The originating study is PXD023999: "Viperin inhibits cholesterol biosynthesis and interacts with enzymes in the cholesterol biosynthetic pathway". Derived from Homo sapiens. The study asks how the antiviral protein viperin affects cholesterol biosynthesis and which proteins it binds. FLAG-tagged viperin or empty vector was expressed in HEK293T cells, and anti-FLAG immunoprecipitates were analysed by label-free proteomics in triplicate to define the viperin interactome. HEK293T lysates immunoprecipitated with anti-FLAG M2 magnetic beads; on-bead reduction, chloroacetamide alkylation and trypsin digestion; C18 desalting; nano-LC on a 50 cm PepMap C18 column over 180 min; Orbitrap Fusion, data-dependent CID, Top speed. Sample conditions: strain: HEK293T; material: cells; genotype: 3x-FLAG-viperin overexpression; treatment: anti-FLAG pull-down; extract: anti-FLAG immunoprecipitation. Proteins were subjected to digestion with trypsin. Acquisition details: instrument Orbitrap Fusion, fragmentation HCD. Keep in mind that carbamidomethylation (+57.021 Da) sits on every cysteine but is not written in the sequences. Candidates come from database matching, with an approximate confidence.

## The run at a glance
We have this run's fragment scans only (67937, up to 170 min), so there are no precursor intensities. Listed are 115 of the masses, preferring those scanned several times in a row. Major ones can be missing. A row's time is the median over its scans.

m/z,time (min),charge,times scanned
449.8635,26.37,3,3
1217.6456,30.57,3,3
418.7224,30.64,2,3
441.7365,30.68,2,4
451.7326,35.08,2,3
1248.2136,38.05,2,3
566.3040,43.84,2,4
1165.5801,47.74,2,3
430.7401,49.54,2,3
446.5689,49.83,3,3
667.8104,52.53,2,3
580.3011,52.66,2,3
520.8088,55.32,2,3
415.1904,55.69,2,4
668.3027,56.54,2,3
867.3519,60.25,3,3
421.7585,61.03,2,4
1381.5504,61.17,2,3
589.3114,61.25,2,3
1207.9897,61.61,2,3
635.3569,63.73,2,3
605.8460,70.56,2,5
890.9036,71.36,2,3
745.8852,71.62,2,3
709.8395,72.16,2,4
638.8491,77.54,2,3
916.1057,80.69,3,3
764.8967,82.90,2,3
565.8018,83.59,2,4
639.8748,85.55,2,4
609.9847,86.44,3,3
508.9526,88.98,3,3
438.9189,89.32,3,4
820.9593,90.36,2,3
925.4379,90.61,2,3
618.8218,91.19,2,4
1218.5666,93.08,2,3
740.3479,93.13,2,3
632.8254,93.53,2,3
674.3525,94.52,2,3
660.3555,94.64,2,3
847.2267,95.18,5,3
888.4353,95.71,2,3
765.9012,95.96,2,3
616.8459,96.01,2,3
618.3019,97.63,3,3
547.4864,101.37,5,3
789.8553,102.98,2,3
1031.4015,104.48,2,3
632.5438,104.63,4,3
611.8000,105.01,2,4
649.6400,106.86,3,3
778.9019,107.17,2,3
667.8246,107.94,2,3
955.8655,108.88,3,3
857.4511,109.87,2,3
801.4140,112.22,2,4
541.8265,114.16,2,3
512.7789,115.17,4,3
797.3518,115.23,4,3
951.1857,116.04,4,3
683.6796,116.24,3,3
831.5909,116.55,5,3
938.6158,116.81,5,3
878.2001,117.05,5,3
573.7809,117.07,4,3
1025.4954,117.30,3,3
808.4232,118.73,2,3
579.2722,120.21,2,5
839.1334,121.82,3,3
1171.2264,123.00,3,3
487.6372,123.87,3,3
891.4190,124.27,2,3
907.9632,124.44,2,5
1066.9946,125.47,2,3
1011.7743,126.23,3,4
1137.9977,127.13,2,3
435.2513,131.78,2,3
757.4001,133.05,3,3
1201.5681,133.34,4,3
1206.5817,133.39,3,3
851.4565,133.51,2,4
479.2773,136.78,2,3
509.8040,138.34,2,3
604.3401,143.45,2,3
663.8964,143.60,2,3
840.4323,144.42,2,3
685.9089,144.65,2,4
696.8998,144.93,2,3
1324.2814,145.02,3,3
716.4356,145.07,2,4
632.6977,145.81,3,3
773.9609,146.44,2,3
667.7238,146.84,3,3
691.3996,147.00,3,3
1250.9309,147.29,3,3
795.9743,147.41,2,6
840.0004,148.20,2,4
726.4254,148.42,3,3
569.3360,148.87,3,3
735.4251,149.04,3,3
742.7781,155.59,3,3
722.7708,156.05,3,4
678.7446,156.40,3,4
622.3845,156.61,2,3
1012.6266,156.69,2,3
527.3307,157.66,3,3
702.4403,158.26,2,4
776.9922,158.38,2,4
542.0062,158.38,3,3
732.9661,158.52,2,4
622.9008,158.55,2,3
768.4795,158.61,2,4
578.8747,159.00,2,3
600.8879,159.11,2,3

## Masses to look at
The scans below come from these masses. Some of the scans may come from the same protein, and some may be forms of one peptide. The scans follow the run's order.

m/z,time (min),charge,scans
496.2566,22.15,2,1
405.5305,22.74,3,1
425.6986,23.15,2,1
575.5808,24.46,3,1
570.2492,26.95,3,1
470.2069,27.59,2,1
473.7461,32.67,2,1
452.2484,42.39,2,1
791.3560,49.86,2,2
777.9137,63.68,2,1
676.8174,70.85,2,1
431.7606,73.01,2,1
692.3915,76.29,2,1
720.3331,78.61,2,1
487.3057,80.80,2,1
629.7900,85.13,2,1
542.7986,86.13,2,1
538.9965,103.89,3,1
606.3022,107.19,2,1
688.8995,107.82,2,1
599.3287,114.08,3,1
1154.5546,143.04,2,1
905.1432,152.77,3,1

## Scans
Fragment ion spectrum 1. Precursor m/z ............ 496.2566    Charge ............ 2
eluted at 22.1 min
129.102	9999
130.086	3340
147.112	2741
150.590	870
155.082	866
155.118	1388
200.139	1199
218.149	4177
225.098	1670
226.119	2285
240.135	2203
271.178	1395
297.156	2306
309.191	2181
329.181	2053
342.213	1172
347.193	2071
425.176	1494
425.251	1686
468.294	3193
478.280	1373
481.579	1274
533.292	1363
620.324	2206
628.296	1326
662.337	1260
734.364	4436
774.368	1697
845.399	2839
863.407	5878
Call: KENSSVEAK
Confidence in the match: 0.99
From: Cyclin-dependent kinase 12 (CDK12, Q9NYV4)
Fragment assignments: 129.10 y1-H2O, 130.09 y1-NH3, 147.11 y1, 200.14 y2-H2O, 218.15 y2, 240.14 b2-H2O, 329.18 y3-H2O, 347.19 y3, 533.29 y5, 620.32 y6, 628.30 b6-NH3, 734.36 y7, 774.37 b7, 845.40 b8, 863.41 y8

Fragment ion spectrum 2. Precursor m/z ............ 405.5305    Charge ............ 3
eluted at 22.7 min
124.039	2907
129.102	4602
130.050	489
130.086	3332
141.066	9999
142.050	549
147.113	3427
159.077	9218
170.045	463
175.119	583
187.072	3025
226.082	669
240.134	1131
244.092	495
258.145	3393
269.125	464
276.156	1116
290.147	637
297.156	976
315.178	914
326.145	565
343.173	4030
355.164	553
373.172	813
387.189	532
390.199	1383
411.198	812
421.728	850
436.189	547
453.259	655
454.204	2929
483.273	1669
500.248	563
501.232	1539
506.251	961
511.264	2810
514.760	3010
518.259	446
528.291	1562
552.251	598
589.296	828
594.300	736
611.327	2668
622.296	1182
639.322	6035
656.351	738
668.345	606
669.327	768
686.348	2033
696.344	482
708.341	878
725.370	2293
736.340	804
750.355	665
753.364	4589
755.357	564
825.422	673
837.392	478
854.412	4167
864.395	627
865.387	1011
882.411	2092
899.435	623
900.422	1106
Call: GEGERPAQNEK
Confidence in the match: 0.99
From: Heterogeneous nuclear ribonucleoprotein M (HNRNPM, P52272)
Fragment assignments: 129.10 y1-H2O, 130.09 y1-NH3, 147.11 y1, 159.08 a2, 187.07 b2, 226.08 b3-H2O, 244.09 b3, 258.15 y2-H2O, 276.16 y2, 297.16 int. PAQ, 343.17 int. GER, 373.17 y3-NH3, 390.20 y3, 411.20 int. PAQN, 421.73 y7^2, 453.26 int. RPAQ, 500.25 y4-H2O, 501.23 y4-NH3, 506.25 y9-NH3^2, 514.76 y9^2, 518.26 y4, 589.30 y5, 669.33 y6-NH3, 686.35 y6, 825.42 y7-NH3

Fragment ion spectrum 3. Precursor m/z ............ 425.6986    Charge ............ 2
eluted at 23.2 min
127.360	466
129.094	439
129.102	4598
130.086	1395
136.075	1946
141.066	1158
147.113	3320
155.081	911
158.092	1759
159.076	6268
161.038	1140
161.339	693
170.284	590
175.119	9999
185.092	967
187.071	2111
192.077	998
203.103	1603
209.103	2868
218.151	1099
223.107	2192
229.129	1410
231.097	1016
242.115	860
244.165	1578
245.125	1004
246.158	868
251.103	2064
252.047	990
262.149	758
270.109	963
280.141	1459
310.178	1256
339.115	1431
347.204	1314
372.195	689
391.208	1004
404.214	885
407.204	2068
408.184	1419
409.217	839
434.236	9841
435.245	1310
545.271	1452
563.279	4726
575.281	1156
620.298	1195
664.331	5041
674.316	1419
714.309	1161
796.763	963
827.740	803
Call: DATESTAR
Confidence in the match: 0.99
From: Transcription elongation factor SPT5 (SUPT5H, O00267)
Fragment assignments: 158.09 y1-NH3, 159.08 a2, 175.12 y1, 187.07 b2, 203.10 int. TE-CO, 229.13 y2-NH3, 231.10 int. TE, 246.16 y2, 270.11 b3-H2O, 347.20 y3, 434.24 y4, 545.27 y5-H2O, 563.28 y5, 664.33 y6

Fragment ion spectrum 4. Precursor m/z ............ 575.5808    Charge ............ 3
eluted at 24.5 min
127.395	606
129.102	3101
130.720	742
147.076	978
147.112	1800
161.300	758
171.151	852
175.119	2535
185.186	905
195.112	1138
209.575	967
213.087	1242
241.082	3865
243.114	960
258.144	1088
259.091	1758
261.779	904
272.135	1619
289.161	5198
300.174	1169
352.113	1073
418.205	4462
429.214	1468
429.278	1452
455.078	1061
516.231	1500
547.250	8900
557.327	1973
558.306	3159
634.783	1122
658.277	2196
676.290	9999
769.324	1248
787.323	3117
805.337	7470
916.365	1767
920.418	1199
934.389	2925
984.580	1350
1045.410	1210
Call: M[Oxidation]KKEEEEEEEENR
Confidence in the match: 0.99
From: Protein FAM177A1 (FAM177A1, Q8N128)
Fragment assignments: 175.12 y1, 241.08 int. EE-H2O, 258.14 int. KE, 259.09 int. EE, 272.14 y2-NH3, 289.16 y2, 418.21 y3, 516.23 b8-H2O^2, 547.25 y4, 658.28 y5-H2O, 676.29 y5, 787.32 y6-H2O, 805.34 y6, 916.37 y7-H2O, 920.42 b7, 934.39 y7, 1045.41 y8-H2O

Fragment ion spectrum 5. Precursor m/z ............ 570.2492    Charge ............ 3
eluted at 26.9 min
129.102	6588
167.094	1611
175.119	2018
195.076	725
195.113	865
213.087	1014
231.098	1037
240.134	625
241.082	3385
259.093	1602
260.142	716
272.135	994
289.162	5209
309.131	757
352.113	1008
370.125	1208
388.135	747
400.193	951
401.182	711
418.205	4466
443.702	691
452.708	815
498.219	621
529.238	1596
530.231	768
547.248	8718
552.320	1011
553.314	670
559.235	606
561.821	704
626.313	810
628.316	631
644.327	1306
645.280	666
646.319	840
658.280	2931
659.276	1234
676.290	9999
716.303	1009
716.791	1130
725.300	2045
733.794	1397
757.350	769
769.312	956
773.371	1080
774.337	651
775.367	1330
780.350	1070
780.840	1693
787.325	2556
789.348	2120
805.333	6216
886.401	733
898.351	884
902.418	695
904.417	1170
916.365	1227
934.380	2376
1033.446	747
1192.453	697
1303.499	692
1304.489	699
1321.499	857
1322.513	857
Compared with scan 4, this peptide measures about 15.99 Da lighter. Shared peaks include scan 4's y1, y2, y3, y4, y5, y6 and y7. Shifted by that mass: scan 4's b7 to 904.42.
Call: MKKEEEEEEEENR
Confidence in the match: 0.99
From: Protein FAM177A1 (FAM177A1, Q8N128)
Fragment assignments: 175.12 y1, 231.10 int. EE-CO, 241.08 int. EE-H2O, 259.09 int. EE, 260.14 b2, 272.14 y2-NH3, 289.16 y2, 370.13 int. EEE-H2O, 388.14 int. EEE, 400.19 y3-H2O, 401.18 y3-NH3, 418.21 y3, 443.70 b7-H2O^2, 452.71 b7^2, 529.24 y4-H2O, 530.23 y4-NH3, 547.25 y4, 628.32 b5-H2O, 646.32 b5, 658.28 y5-H2O, 659.28 y5-NH3, 676.29 y5, 716.30 y11-H2O^2, 716.79 y11-NH3^2, 725.30 y11^2, 757.35 b6-H2O, 775.37 b6, 780.35 y12-H2O^2, 780.84 y12-NH3^2, 787.33 y6-H2O, 789.35 y12^2, 805.33 y6, 886.40 b7-H2O, 904.42 b7, 916.37 y7-H2O, 934.38 y7, 1033.45 b8, 1192.45 y9, 1303.50 y10-H2O, 1304.49 y10-NH3, 1321.50 y10, 1322.51 y10 13C

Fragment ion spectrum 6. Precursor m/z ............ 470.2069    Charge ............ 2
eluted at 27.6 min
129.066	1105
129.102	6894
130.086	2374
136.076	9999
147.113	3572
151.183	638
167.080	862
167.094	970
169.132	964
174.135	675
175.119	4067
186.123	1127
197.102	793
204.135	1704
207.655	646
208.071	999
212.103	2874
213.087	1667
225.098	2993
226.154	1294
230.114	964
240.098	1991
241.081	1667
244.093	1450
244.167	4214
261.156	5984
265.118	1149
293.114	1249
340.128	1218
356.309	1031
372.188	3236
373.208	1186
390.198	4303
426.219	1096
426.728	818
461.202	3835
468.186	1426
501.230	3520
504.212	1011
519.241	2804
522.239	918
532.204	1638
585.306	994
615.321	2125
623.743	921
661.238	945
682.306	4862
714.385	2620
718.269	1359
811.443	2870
Call: QEYEEGGK
Confidence in the match: 0.99
From: Actin-like protein 6A (ACTL6A, O96019) (or a close relative)
Fragment assignments: 129.10 y1-H2O, 130.09 y1-NH3, 136.08 immonium Y, 147.11 y1, 186.12 y2-H2O, 204.14 y2, 230.11 a2, 240.10 b2-H2O, 241.08 b2-NH3, 244.09 int. EGG, 261.16 y3, 265.12 int. EY-CO, 293.11 int. EY, 372.19 y4-H2O, 390.20 y4, 461.20 prec-H2O^2, 501.23 y5-H2O, 519.24 y5, 532.20 b4-H2O, 682.31 y6, 718.27 b6-H2O

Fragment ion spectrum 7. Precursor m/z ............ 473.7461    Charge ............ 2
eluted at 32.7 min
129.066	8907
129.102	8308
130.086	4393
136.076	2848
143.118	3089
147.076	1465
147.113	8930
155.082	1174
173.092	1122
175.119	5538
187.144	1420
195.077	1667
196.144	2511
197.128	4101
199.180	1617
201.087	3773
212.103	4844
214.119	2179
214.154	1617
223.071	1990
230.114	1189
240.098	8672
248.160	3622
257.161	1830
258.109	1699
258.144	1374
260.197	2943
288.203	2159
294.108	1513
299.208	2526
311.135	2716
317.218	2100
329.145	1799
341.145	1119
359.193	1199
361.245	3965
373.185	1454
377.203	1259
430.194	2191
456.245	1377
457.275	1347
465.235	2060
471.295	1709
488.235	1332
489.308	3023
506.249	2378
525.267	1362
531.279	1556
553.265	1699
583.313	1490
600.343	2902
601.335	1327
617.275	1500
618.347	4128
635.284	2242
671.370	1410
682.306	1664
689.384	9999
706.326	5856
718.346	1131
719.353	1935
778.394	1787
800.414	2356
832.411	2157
Call: EQAEQTLK
Confidence in the match: 0.99
From: Dachshund homolog 1 (DACH1, Q9UI36)
Fragment assignments: 129.10 y1-H2O, 130.09 y1-NH3, 147.11 y1, 230.11 a2, 240.10 b2-H2O, 258.11 b2, 260.20 y2, 311.14 b3-H2O, 329.15 b3, 361.25 y3, 430.19 int. AEQT, 465.24 prec-NH3^2, 471.30 y4-H2O, 489.31 y4, 618.35 y5, 671.37 y6-H2O, 689.38 y6, 800.41 y7-NH3

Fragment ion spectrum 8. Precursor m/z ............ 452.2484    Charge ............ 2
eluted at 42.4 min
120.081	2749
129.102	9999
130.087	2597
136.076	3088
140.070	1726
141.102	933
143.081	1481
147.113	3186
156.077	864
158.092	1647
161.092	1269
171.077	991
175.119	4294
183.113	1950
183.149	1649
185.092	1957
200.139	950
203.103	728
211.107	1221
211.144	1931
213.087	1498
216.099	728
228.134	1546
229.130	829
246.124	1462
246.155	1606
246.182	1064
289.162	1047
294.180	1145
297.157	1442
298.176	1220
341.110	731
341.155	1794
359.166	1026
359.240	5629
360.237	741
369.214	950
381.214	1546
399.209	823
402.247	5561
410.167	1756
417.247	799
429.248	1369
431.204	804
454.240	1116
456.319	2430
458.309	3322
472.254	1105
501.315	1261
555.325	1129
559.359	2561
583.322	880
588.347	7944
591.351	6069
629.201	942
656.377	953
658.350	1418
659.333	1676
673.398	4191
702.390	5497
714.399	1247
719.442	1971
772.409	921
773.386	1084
Call: ETNTVLAR
Confidence in the match: 0.99
From: RalBP1-associated Eps domain-containing protein 1 (REPS1, Q96D71)
Fragment assignments: 158.09 y1-NH3, 175.12 y1, 203.10 a2, 213.09 b2-H2O, 229.13 y2-NH3, 246.16 y2, 359.24 y3, 458.31 y4, 559.36 y5, 656.38 y6-NH3, 673.40 y6

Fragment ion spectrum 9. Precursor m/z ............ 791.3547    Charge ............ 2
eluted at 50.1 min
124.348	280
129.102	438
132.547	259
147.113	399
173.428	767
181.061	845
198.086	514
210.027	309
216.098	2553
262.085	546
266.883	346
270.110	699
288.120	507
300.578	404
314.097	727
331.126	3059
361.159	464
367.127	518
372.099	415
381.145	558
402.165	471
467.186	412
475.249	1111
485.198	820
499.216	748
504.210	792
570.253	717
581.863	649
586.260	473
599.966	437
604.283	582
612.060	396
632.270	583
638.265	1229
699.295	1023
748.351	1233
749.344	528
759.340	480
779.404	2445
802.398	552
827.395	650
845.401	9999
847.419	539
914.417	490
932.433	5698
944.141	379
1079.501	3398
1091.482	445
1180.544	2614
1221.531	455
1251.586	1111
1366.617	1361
Call: SQDATFSPGSEQAEK
Confidence in the match: 0.99
From: Zinc finger C3HC-type protein 1 (ZC3HC1, Q86WB0)
Fragment assignments: 129.10 y1-H2O, 147.11 y1, 198.09 b2-H2O, 216.10 b2, 270.11 int. DAT-H2O, 288.12 int. DAT, 314.10 b3-NH3, 331.13 b3, 402.17 b4, 475.25 y4, 485.20 b5-H2O, 499.22 int. PGSEQ, 570.25 int. PGSEQA, 632.27 b6-H2O, 748.35 y7, 827.40 y8-H2O, 845.40 y8, 914.42 y9-H2O, 932.43 y9, 1079.50 y10, 1180.54 y11, 1251.59 y12, 1366.62 y13

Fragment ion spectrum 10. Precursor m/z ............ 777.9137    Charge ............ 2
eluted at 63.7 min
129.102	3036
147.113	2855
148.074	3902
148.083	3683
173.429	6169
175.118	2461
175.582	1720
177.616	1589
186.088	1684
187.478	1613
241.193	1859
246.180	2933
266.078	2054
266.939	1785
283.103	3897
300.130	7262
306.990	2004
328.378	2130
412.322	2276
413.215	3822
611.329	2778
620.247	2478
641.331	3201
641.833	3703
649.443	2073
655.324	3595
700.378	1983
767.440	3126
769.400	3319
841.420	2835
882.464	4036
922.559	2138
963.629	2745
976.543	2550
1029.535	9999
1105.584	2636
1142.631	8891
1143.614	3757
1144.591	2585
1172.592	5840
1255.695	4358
Call: NGQLLFDRPMHVK
Confidence in the match: 0.99
From: Heterogeneous nuclear ribonucleoprotein M (HNRNPM, P52272)
Fragment assignments: 129.10 y1-H2O, 147.11 y1, 186.09 int. GQ, 246.18 y2, 283.10 b3-NH3, 300.13 b3, 413.22 b4, 611.33 y5, 655.32 b11^2, 767.44 y6, 769.40 prec-NH3^2, 882.46 y7, 1029.54 y8, 1142.63 y9, 1144.59 a10, 1172.59 b10, 1255.70 y10

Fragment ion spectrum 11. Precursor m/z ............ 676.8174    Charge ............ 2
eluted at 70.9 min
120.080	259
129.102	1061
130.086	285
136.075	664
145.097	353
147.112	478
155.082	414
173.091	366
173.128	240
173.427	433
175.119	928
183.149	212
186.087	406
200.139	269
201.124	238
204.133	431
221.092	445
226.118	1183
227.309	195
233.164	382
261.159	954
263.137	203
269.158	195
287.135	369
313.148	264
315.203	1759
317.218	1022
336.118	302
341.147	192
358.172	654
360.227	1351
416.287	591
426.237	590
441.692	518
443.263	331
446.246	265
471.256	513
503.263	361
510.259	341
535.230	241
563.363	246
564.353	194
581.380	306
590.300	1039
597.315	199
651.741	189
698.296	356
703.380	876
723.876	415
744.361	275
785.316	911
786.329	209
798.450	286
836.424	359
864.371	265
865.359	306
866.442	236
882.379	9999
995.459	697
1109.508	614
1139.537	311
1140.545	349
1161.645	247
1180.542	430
Call: ATANLPSYNMDR
Confidence in the match: 0.99
From: Ubiquitin-associated domain-containing protein 1 (UBAC1, Q9BSL1)
Fragment assignments: 136.08 immonium Y, 145.10 a2, 155.08 b2-H2O, 173.09 b2, 175.12 y1, 186.09 int. AN, 226.12 b3-H2O, 287.14 int. TAN, 341.15 b4-NH3, 358.17 b4, 441.69 y7^2, 443.26 a5, 471.26 b5, 535.23 y4, 698.30 y5, 785.32 y6, 864.37 y7-H2O, 865.36 y7-NH3, 882.38 y7, 995.46 y8, 1109.51 y9, 1180.54 y10
Likely interfering peptide: KVKPQPPLSDAYLSGMPAK [z=3] - 147.11 y1, 315.20 y3, 446.25 y4, 503.26 y5, 581.38 b5, 590.30 y6, 703.38 y7, 866.44 y8, 1139.54 y11

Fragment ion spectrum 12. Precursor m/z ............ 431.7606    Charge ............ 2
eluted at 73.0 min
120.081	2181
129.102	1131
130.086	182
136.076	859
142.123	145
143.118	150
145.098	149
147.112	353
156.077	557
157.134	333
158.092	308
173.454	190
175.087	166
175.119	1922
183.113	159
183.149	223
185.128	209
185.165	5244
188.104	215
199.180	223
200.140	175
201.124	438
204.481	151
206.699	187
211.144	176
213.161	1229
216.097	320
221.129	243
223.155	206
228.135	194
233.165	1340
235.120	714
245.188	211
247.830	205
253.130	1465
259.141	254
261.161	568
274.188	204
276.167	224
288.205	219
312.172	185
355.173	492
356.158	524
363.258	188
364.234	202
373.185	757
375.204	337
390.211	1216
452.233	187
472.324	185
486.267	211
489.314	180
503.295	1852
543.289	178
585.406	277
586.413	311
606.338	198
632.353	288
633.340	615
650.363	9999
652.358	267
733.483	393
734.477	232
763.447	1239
Call: VIFINTR
Confidence in the match: 0.75
Next best: VIFLNTR, probability 0.25
From: Eukaryotic initiation factor 4A-I (EIF4A1, P60842) (or a close relative)
Fragment assignments, assuming the first: 120.08 immonium F, 158.09 y1-NH3, 175.12 y1, 185.17 a2, 188.10 int. NT-CO, 200.14 int. IN-CO, 213.16 b2, 216.10 int. NT, 228.14 int. IN, 233.17 int. IF-CO, 259.14 y2-NH3, 261.16 int. IF, 276.17 y2, 373.19 y3-NH3, 375.20 int. FIN, 390.21 y3, 486.27 y4-NH3, 503.30 y4, 632.35 y5-H2O, 633.34 y5-NH3, 650.36 y5, 763.45 y6

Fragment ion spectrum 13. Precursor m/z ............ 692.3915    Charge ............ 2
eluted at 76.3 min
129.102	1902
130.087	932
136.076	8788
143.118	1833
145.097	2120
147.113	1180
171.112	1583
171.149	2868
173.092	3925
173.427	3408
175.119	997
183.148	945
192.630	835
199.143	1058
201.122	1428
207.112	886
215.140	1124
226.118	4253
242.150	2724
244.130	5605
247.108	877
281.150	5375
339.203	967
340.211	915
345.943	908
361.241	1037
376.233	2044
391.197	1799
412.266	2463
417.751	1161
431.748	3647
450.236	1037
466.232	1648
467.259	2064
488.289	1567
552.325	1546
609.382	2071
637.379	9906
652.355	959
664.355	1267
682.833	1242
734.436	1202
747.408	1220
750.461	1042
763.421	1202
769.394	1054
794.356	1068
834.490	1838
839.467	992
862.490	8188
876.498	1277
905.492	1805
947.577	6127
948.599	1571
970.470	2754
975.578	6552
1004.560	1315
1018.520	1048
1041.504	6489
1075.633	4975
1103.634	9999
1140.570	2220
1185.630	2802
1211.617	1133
Call: VVGRPQPQLQYV
Confidence in the match: 0.99
From: Mannosyl-oligosaccharide glucosidase (MOGS, Q13724)
Fragment assignments: 136.08 immonium Y, 171.15 a2, 199.14 b2, 226.12 int. PQ, 242.15 int. QL, 281.15 y2, 339.20 int. PQL, 391.20 y3-H2O, 412.27 b4, 431.75 b8^2, 467.26 int. QPQL, 488.29 b9^2, 552.33 b10^2, 609.38 a6, 637.38 b6, 734.44 b7, 747.41 y6, 834.49 a8, 862.49 b8, 947.58 a9, 975.58 b9, 1075.63 a10, 1103.63 b10, 1185.63 y10

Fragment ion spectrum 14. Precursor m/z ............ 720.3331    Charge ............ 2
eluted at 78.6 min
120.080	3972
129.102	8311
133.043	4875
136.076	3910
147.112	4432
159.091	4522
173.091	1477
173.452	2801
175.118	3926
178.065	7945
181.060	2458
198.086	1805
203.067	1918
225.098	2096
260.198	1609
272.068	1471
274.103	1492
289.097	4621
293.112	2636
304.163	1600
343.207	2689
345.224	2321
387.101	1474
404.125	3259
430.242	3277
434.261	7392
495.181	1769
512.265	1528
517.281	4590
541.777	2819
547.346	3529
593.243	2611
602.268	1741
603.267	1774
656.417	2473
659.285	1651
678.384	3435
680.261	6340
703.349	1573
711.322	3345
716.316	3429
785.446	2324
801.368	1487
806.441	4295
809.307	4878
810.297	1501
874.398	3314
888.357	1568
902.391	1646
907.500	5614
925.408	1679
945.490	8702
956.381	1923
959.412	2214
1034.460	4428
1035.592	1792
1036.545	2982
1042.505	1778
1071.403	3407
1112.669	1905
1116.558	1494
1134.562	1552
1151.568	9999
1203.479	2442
Call: CQDETQMISSLK
Confidence in the match: 0.90
From: Epidermal growth factor receptor substrate 15-like 1 (EPS15L1, Q9UBC2)
Fragment assignments: 129.10 y1-H2O, 133.04 a1, 147.11 y1, 260.20 y2, 272.07 b2-NH3, 289.10 b2, 387.10 b3-NH3, 404.13 b3, 434.26 y4, 547.35 y5, 678.38 y6, 711.32 prec-H2O^2, 806.44 y7, 907.50 y8, 1036.55 y9, 1151.57 y10

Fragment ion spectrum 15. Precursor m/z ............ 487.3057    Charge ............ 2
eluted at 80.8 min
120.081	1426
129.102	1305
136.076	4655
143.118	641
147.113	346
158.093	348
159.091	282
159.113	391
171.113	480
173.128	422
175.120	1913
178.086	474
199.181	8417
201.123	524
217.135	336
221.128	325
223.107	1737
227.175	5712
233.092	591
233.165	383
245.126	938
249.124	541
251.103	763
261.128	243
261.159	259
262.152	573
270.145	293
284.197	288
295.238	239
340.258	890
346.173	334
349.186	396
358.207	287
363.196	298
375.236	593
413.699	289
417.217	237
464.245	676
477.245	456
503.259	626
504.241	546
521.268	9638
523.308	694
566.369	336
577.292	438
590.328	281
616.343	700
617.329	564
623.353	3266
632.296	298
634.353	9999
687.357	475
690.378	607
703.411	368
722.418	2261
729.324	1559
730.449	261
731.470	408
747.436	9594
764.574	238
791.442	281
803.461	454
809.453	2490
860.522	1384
Call: LLIIGTTSR
Confidence in the match: 0.99
From: Vesicle-fusing ATPase (NSF, P46459)
Fragment assignments: 143.12 int. IG-CO, 158.09 y1-NH3, 171.11 int. IG, 175.12 y1, 199.18 a2, 227.18 b2, 245.13 y2-NH3, 262.15 y2, 284.20 int. IIG, 340.26 b3, 346.17 y3-NH3, 363.20 y3, 464.25 y4, 503.26 y5-H2O, 504.24 y5-NH3, 521.27 y5, 616.34 y6-H2O, 617.33 y6-NH3, 634.35 y6, 747.44 y7, 860.52 y8

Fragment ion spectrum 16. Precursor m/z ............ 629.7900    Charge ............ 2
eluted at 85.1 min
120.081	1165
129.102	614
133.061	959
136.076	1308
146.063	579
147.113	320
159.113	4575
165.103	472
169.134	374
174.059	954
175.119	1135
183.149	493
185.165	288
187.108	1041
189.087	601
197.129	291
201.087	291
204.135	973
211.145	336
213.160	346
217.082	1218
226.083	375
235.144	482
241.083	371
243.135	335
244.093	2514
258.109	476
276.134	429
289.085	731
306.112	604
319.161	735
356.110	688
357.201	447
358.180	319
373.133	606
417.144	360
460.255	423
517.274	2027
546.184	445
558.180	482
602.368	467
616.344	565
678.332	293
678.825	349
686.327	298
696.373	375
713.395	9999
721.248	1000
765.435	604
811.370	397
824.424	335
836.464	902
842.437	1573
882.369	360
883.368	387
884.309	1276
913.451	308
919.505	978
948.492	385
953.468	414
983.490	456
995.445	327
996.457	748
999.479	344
Call: [Acetyl]-MDQEPVGGVER
Confidence in the match: 0.99
From: Protein FAM177A1 (FAM177A1, Q8N128)
Fragment assignments: 146.06 a1, 174.06 b1, 175.12 y1, 289.09 b2, 357.20 y7^2, 373.13 int. DQE, 417.14 b3, 460.26 y4, 517.27 y5, 546.18 b4, 616.34 y6, 696.37 y7-NH3, 713.40 y7, 824.42 y8-H2O, 842.44 y8, 953.47 y9-NH3

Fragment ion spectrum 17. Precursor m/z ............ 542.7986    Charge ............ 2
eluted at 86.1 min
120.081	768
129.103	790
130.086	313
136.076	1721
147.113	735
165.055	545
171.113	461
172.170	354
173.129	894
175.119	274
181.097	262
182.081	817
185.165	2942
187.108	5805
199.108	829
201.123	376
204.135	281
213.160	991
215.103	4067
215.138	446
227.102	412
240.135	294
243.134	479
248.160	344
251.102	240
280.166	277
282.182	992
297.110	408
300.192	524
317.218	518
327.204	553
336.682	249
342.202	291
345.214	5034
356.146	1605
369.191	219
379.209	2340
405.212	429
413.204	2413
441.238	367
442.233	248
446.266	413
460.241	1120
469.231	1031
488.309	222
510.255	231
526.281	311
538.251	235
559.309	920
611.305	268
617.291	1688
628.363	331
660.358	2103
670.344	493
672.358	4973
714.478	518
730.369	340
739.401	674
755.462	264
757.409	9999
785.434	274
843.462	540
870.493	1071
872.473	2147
Call: DVLPTVDPTK
Confidence in the match: 0.99
From: Protein FAM177A1 (FAM177A1, Q8N128)
Fragment assignments: 129.10 y1-H2O, 130.09 y1-NH3, 147.11 y1, 171.11 int. PT-CO, 173.13 int. TV-CO, 181.10 int. PT-H2O, 185.17 int. VL-CO, 187.11 a2, 199.11 int. PT, 201.12 int. TV, 213.16 int. VL, 215.10 b2, 248.16 y2, 300.19 a3, 327.20 y3-H2O, 345.21 y3, 379.21 y7^2, 413.20 int. PTVD, 442.23 y4-H2O, 460.24 y4, 510.26 int. PTVDP, 559.31 y5, 611.31 int. PTVDPT, 660.36 y6, 739.40 y7-H2O, 757.41 y7, 870.49 y8

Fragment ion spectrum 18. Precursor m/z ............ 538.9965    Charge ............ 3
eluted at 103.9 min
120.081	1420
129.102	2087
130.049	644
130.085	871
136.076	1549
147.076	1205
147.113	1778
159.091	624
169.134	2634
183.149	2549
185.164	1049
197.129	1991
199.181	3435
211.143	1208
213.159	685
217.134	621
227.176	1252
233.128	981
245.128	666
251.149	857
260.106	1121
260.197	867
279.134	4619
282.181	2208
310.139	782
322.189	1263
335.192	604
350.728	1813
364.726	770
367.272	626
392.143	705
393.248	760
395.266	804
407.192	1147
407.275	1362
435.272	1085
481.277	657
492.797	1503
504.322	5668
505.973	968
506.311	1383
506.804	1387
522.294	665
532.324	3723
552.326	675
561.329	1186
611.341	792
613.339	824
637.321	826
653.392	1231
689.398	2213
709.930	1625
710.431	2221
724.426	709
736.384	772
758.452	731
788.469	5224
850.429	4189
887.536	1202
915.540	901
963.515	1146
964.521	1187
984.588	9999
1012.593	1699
Call: VPLALHPVVGQPFLK
Confidence in the match: 0.99
From: Cyclin-dependent kinase 12 (CDK12, Q9NYV4)
Fragment assignments: 120.08 immonium F, 129.10 y1-H2O, 130.09 y1-NH3, 147.11 y1, 169.13 a2, 183.15 int. PL-CO, 197.13 b2, 211.14 int. PL, 217.13 int. PF-CO, 245.13 int. PF, 251.15 int. LH, 260.20 y2, 282.18 int. PLA, 322.19 int. ALH, 364.73 b7^2, 395.27 int. PLAL, 435.27 int. LALH, 481.28 int. PVVGQ, 492.80 y9^2, 504.32 y4, 505.97 y14^3, 506.31 y14^3 13C, 532.32 int. PLALH, 561.33 y10^2, 653.39 y12^2, 689.40 y6, 709.93 y13^2, 710.43 b7-H2O, 758.45 y14^2, 788.47 y7, 887.54 y8, 984.59 y9

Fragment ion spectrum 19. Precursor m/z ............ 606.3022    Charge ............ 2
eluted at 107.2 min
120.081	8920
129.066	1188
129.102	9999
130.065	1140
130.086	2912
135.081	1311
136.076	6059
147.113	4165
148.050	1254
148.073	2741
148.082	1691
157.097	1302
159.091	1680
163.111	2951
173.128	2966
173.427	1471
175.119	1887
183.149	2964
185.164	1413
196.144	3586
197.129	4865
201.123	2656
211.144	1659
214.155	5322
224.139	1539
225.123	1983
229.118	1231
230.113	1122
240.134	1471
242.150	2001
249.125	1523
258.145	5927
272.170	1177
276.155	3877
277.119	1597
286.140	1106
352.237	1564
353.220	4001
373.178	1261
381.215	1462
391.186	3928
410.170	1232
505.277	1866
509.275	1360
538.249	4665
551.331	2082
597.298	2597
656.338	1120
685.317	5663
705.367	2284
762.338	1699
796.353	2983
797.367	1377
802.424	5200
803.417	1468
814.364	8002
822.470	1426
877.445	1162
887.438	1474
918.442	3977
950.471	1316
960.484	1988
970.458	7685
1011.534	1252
Call: QLGVEFFDEK
Confidence in the match: 0.99
From: Serine/threonine-protein phosphatase 2A 65 kDa regulatory subunit A alpha isoform (PPP2R1A, P30153) (or a close relative)
Fragment assignments: 120.08 immonium F, 129.10 y1-H2O, 130.09 y1-NH3, 147.11 y1, 157.10 int. GV, 201.12 int. VE-CO, 214.16 a2, 224.14 b2-H2O, 225.12 b2-NH3, 229.12 int. VE, 242.15 b2, 249.13 int. EF-CO, 258.15 y2-H2O, 276.16 y2, 277.12 int. EF, 286.14 int. GVE, 373.18 y3-H2O, 381.22 b4-NH3, 391.19 y3, 410.17 int. FFD, 509.28 b5-H2O, 538.25 y4, 597.30 prec-H2O^2, 656.34 b6-H2O, 685.32 y5, 796.35 y6-H2O, 803.42 b7-H2O, 814.36 y6, 918.44 b8-H2O, 970.46 y8

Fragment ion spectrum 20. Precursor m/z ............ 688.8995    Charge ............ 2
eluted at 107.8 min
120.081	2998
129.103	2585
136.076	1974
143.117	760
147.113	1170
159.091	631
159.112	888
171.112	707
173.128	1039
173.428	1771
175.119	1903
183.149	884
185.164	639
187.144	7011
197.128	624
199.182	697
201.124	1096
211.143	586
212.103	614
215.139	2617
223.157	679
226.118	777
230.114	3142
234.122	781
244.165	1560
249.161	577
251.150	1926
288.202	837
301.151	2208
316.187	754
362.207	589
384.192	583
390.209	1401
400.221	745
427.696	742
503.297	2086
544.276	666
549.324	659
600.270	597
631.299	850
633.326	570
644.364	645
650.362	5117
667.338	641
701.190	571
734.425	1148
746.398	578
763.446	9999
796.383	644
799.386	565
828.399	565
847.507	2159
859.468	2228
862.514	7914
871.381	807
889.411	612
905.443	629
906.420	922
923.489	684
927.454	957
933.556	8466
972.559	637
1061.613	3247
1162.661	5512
Call: TITQAVIFINTR
Confidence in the match: 0.75
Next best: TITQAVIFLNTR, probability 0.25
From: Eukaryotic initiation factor 4A-I (EIF4A1, P60842) (or a close relative)
Fragment assignments, assuming the first: 120.08 immonium F, 143.12 int. AV-CO, 171.11 int. AV, 175.12 y1, 187.14 a2, 197.13 b2-H2O, 212.10 int. TQ-H2O, 215.14 b2, 230.11 int. TQ, 301.15 int. TQA, 316.19 b3, 390.21 y3, 400.22 int. TQAV, 503.30 y4, 650.36 y5, 763.45 y6, 862.51 y7, 933.56 y8, 1061.61 y9, 1162.66 y10

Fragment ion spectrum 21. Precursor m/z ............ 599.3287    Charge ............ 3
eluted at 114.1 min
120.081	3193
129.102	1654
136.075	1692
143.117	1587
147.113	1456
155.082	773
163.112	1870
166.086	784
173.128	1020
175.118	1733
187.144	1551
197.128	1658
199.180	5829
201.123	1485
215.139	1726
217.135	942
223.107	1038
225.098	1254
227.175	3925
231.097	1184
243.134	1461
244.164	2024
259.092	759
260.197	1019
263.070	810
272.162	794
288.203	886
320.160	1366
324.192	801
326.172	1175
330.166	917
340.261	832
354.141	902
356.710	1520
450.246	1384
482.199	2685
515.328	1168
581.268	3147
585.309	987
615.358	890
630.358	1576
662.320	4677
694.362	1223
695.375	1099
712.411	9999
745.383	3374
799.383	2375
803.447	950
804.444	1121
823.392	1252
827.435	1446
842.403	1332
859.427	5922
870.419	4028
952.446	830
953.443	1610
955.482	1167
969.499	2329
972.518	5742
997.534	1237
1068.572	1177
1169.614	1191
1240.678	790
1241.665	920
Call: ITEVLASLVAHPDFQR
Confidence in the match: 0.99
From: 2-oxoglutarate and iron-dependent oxygenase JMJD4 (JMJD4, Q9H9V9)
Fragment assignments: 120.08 immonium F, 175.12 y1, 187.14 a2, 197.13 b2-H2O, 215.14 b2, 272.16 int. LAS, 326.17 b3-H2O, 330.17 int. TEV, 450.25 y3, 585.31 y10^2, 662.32 y5, 799.38 y6, 870.42 y7, 1169.61 y10

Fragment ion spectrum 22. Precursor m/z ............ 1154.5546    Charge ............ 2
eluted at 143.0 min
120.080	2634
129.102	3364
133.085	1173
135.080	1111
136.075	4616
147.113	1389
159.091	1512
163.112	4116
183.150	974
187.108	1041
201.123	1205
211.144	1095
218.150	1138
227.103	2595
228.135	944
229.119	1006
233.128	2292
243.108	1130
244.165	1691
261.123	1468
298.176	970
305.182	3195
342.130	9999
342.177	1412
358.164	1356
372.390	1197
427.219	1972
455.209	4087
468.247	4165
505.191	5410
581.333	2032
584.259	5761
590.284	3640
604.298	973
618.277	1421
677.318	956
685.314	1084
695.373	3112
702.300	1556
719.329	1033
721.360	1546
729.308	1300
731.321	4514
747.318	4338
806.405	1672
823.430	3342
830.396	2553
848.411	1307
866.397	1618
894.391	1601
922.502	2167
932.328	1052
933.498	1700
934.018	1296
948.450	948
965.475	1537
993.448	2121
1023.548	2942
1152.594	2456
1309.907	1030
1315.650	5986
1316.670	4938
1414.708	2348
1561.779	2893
Call: YPEDLEFVYETVQNIYSAK
Confidence in the match: 0.99
From: F-box only protein 21 (FBXO21, O94952)
Fragment assignments: 120.08 immonium F, 129.10 y1-H2O, 136.08 immonium Y, 147.11 y1, 201.12 y2-NH3, 218.15 y2, 227.10 int. PE, 228.14 int. VQ, 229.12 int. DL, 233.13 a2, 243.11 b2-H2O, 261.12 b2, 305.18 y3, 342.13 int. PED, 342.18 int. VQN, 468.25 y4, 505.19 b4, 581.33 y5, 584.26 int. PEDLE, 590.28 a5, 618.28 b5, 695.37 y6, 719.33 a6, 729.31 b6-H2O, 731.32 int. PEDLEF, 747.32 b6, 806.41 y7-NH3, 823.43 y7, 866.40 a7, 894.39 b7, 922.50 y8, 993.45 b8, 1023.55 y9, 1152.59 y10, 1315.65 y11, 1414.71 y12, 1561.78 y13

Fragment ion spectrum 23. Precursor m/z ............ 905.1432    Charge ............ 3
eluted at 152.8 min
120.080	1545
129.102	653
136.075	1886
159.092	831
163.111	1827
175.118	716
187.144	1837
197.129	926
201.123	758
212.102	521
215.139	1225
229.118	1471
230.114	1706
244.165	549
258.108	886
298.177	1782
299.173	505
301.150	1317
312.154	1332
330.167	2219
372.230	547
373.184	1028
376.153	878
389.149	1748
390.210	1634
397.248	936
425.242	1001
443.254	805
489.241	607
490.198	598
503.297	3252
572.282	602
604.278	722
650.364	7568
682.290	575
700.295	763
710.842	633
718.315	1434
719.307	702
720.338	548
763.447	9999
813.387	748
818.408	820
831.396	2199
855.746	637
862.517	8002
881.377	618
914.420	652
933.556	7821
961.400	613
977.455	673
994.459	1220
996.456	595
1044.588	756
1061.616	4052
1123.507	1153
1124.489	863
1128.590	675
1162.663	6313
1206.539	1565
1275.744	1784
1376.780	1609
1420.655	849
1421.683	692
Call: LDTLCDLYETLTITQAVIFINTR
Confidence in the match: 0.50
Next best: LDTLCDLYETLTITQAVIFLNTR, probability 0.50
From: Eukaryotic initiation factor 4A-I (EIF4A1, P60842) (or a close relative)
Fragment assignments, assuming the first: 120.08 immonium F, 136.08 immonium Y, 175.12 y1, 187.14 int. TL-CO, 197.13 int. TL-H2O, 201.12 a2, 212.10 int. TQ-H2O, 215.14 int. TL, 229.12 b2, 230.11 int. TQ, 299.17 int. QAV, 301.15 int. TQA, 312.15 b3-H2O, 330.17 b3, 373.18 y3-NH3, 389.15 int. LCD, 390.21 y3, 425.24 b4-H2O, 443.25 b4, 490.20 int. DTLC, 503.30 y4, 650.36 y5, 700.30 b6-H2O, 718.32 b6, 763.45 y6, 813.39 b7-H2O, 831.40 b7, 862.52 y7, 933.56 y8, 994.46 b8, 1044.59 y9-NH3, 1061.62 y9, 1123.51 b9, 1162.66 y10, 1206.54 b10-H2O, 1275.74 y11, 1376.78 y12, 1420.66 b12-H2O

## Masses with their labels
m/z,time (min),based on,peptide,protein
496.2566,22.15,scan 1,KENSSVEAK,CDK12
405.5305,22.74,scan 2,GEGERPAQNEK,HNRNPM
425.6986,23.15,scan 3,DATESTAR,SUPT5H
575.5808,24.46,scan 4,M[Oxidation]KKEEEEEEEENR,FAM177A1
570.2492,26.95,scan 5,MKKEEEEEEEENR,FAM177A1
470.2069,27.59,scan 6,QEYEEGGK,ACTL6A (or a close relative)
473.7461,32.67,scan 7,EQAEQTLK,DACH1
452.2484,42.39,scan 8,ETNTVLAR,REPS1
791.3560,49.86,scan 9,SQDATFSPGSEQAEK,ZC3HC1
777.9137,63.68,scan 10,NGQLLFDRPMHVK,HNRNPM
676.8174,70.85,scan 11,ATANLPSYNMDR,UBAC1
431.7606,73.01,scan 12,VIFINTR (I or L uncertain),EIF4A1 (or a close relative)
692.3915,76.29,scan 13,VVGRPQPQLQYV,MOGS
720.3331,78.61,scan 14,CQDETQMISSLK,EPS15L1
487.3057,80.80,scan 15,LLIIGTTSR,NSF
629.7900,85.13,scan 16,[Acetyl]-MDQEPVGGVER,FAM177A1
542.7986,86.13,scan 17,DVLPTVDPTK,FAM177A1
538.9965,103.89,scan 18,VPLALHPVVGQPFLK,CDK12
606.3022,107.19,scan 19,QLGVEFFDEK,PPP2R1A (or a close relative)
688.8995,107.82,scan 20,TITQAVIFINTR (I or L uncertain),EIF4A1 (or a close relative)
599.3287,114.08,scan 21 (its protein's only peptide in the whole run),ITEVLASLVAHPDFQR,JMJD4 (rests on one peptide)
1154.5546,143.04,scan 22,YPEDLEFVYETVQNIYSAK,FBXO21
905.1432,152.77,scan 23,LDTLCDLYETLTITQAVIFINTR (I or L uncertain),EIF4A1 (or a close relative)

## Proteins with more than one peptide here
- Scans 1 and 18: 2 peptides of Cyclin-dependent kinase 12 (CDK12, Q9NYV4). These scans cover residues 430-438 and 1408-1422 of its 1490 residues.
- Scans 2 and 10: 2 peptides of Heterogeneous nuclear ribonucleoprotein M (HNRNPM, P52272). These scans cover residues 38-48 and 265-277 of its 730 residues.
- Scans 4, 5, 16 and 17: 3 peptides of Protein FAM177A1 (FAM177A1, Q8N128). These scans cover residues 1-11, 83-92 and 142-154 of its 213 residues.
- Scans 12, 20 and 23: 3 peptides of Eukaryotic initiation factor 4A-I (EIF4A1, P60842). These scans cover residues 260-282 of its 406 residues. Each could also come from a close relative.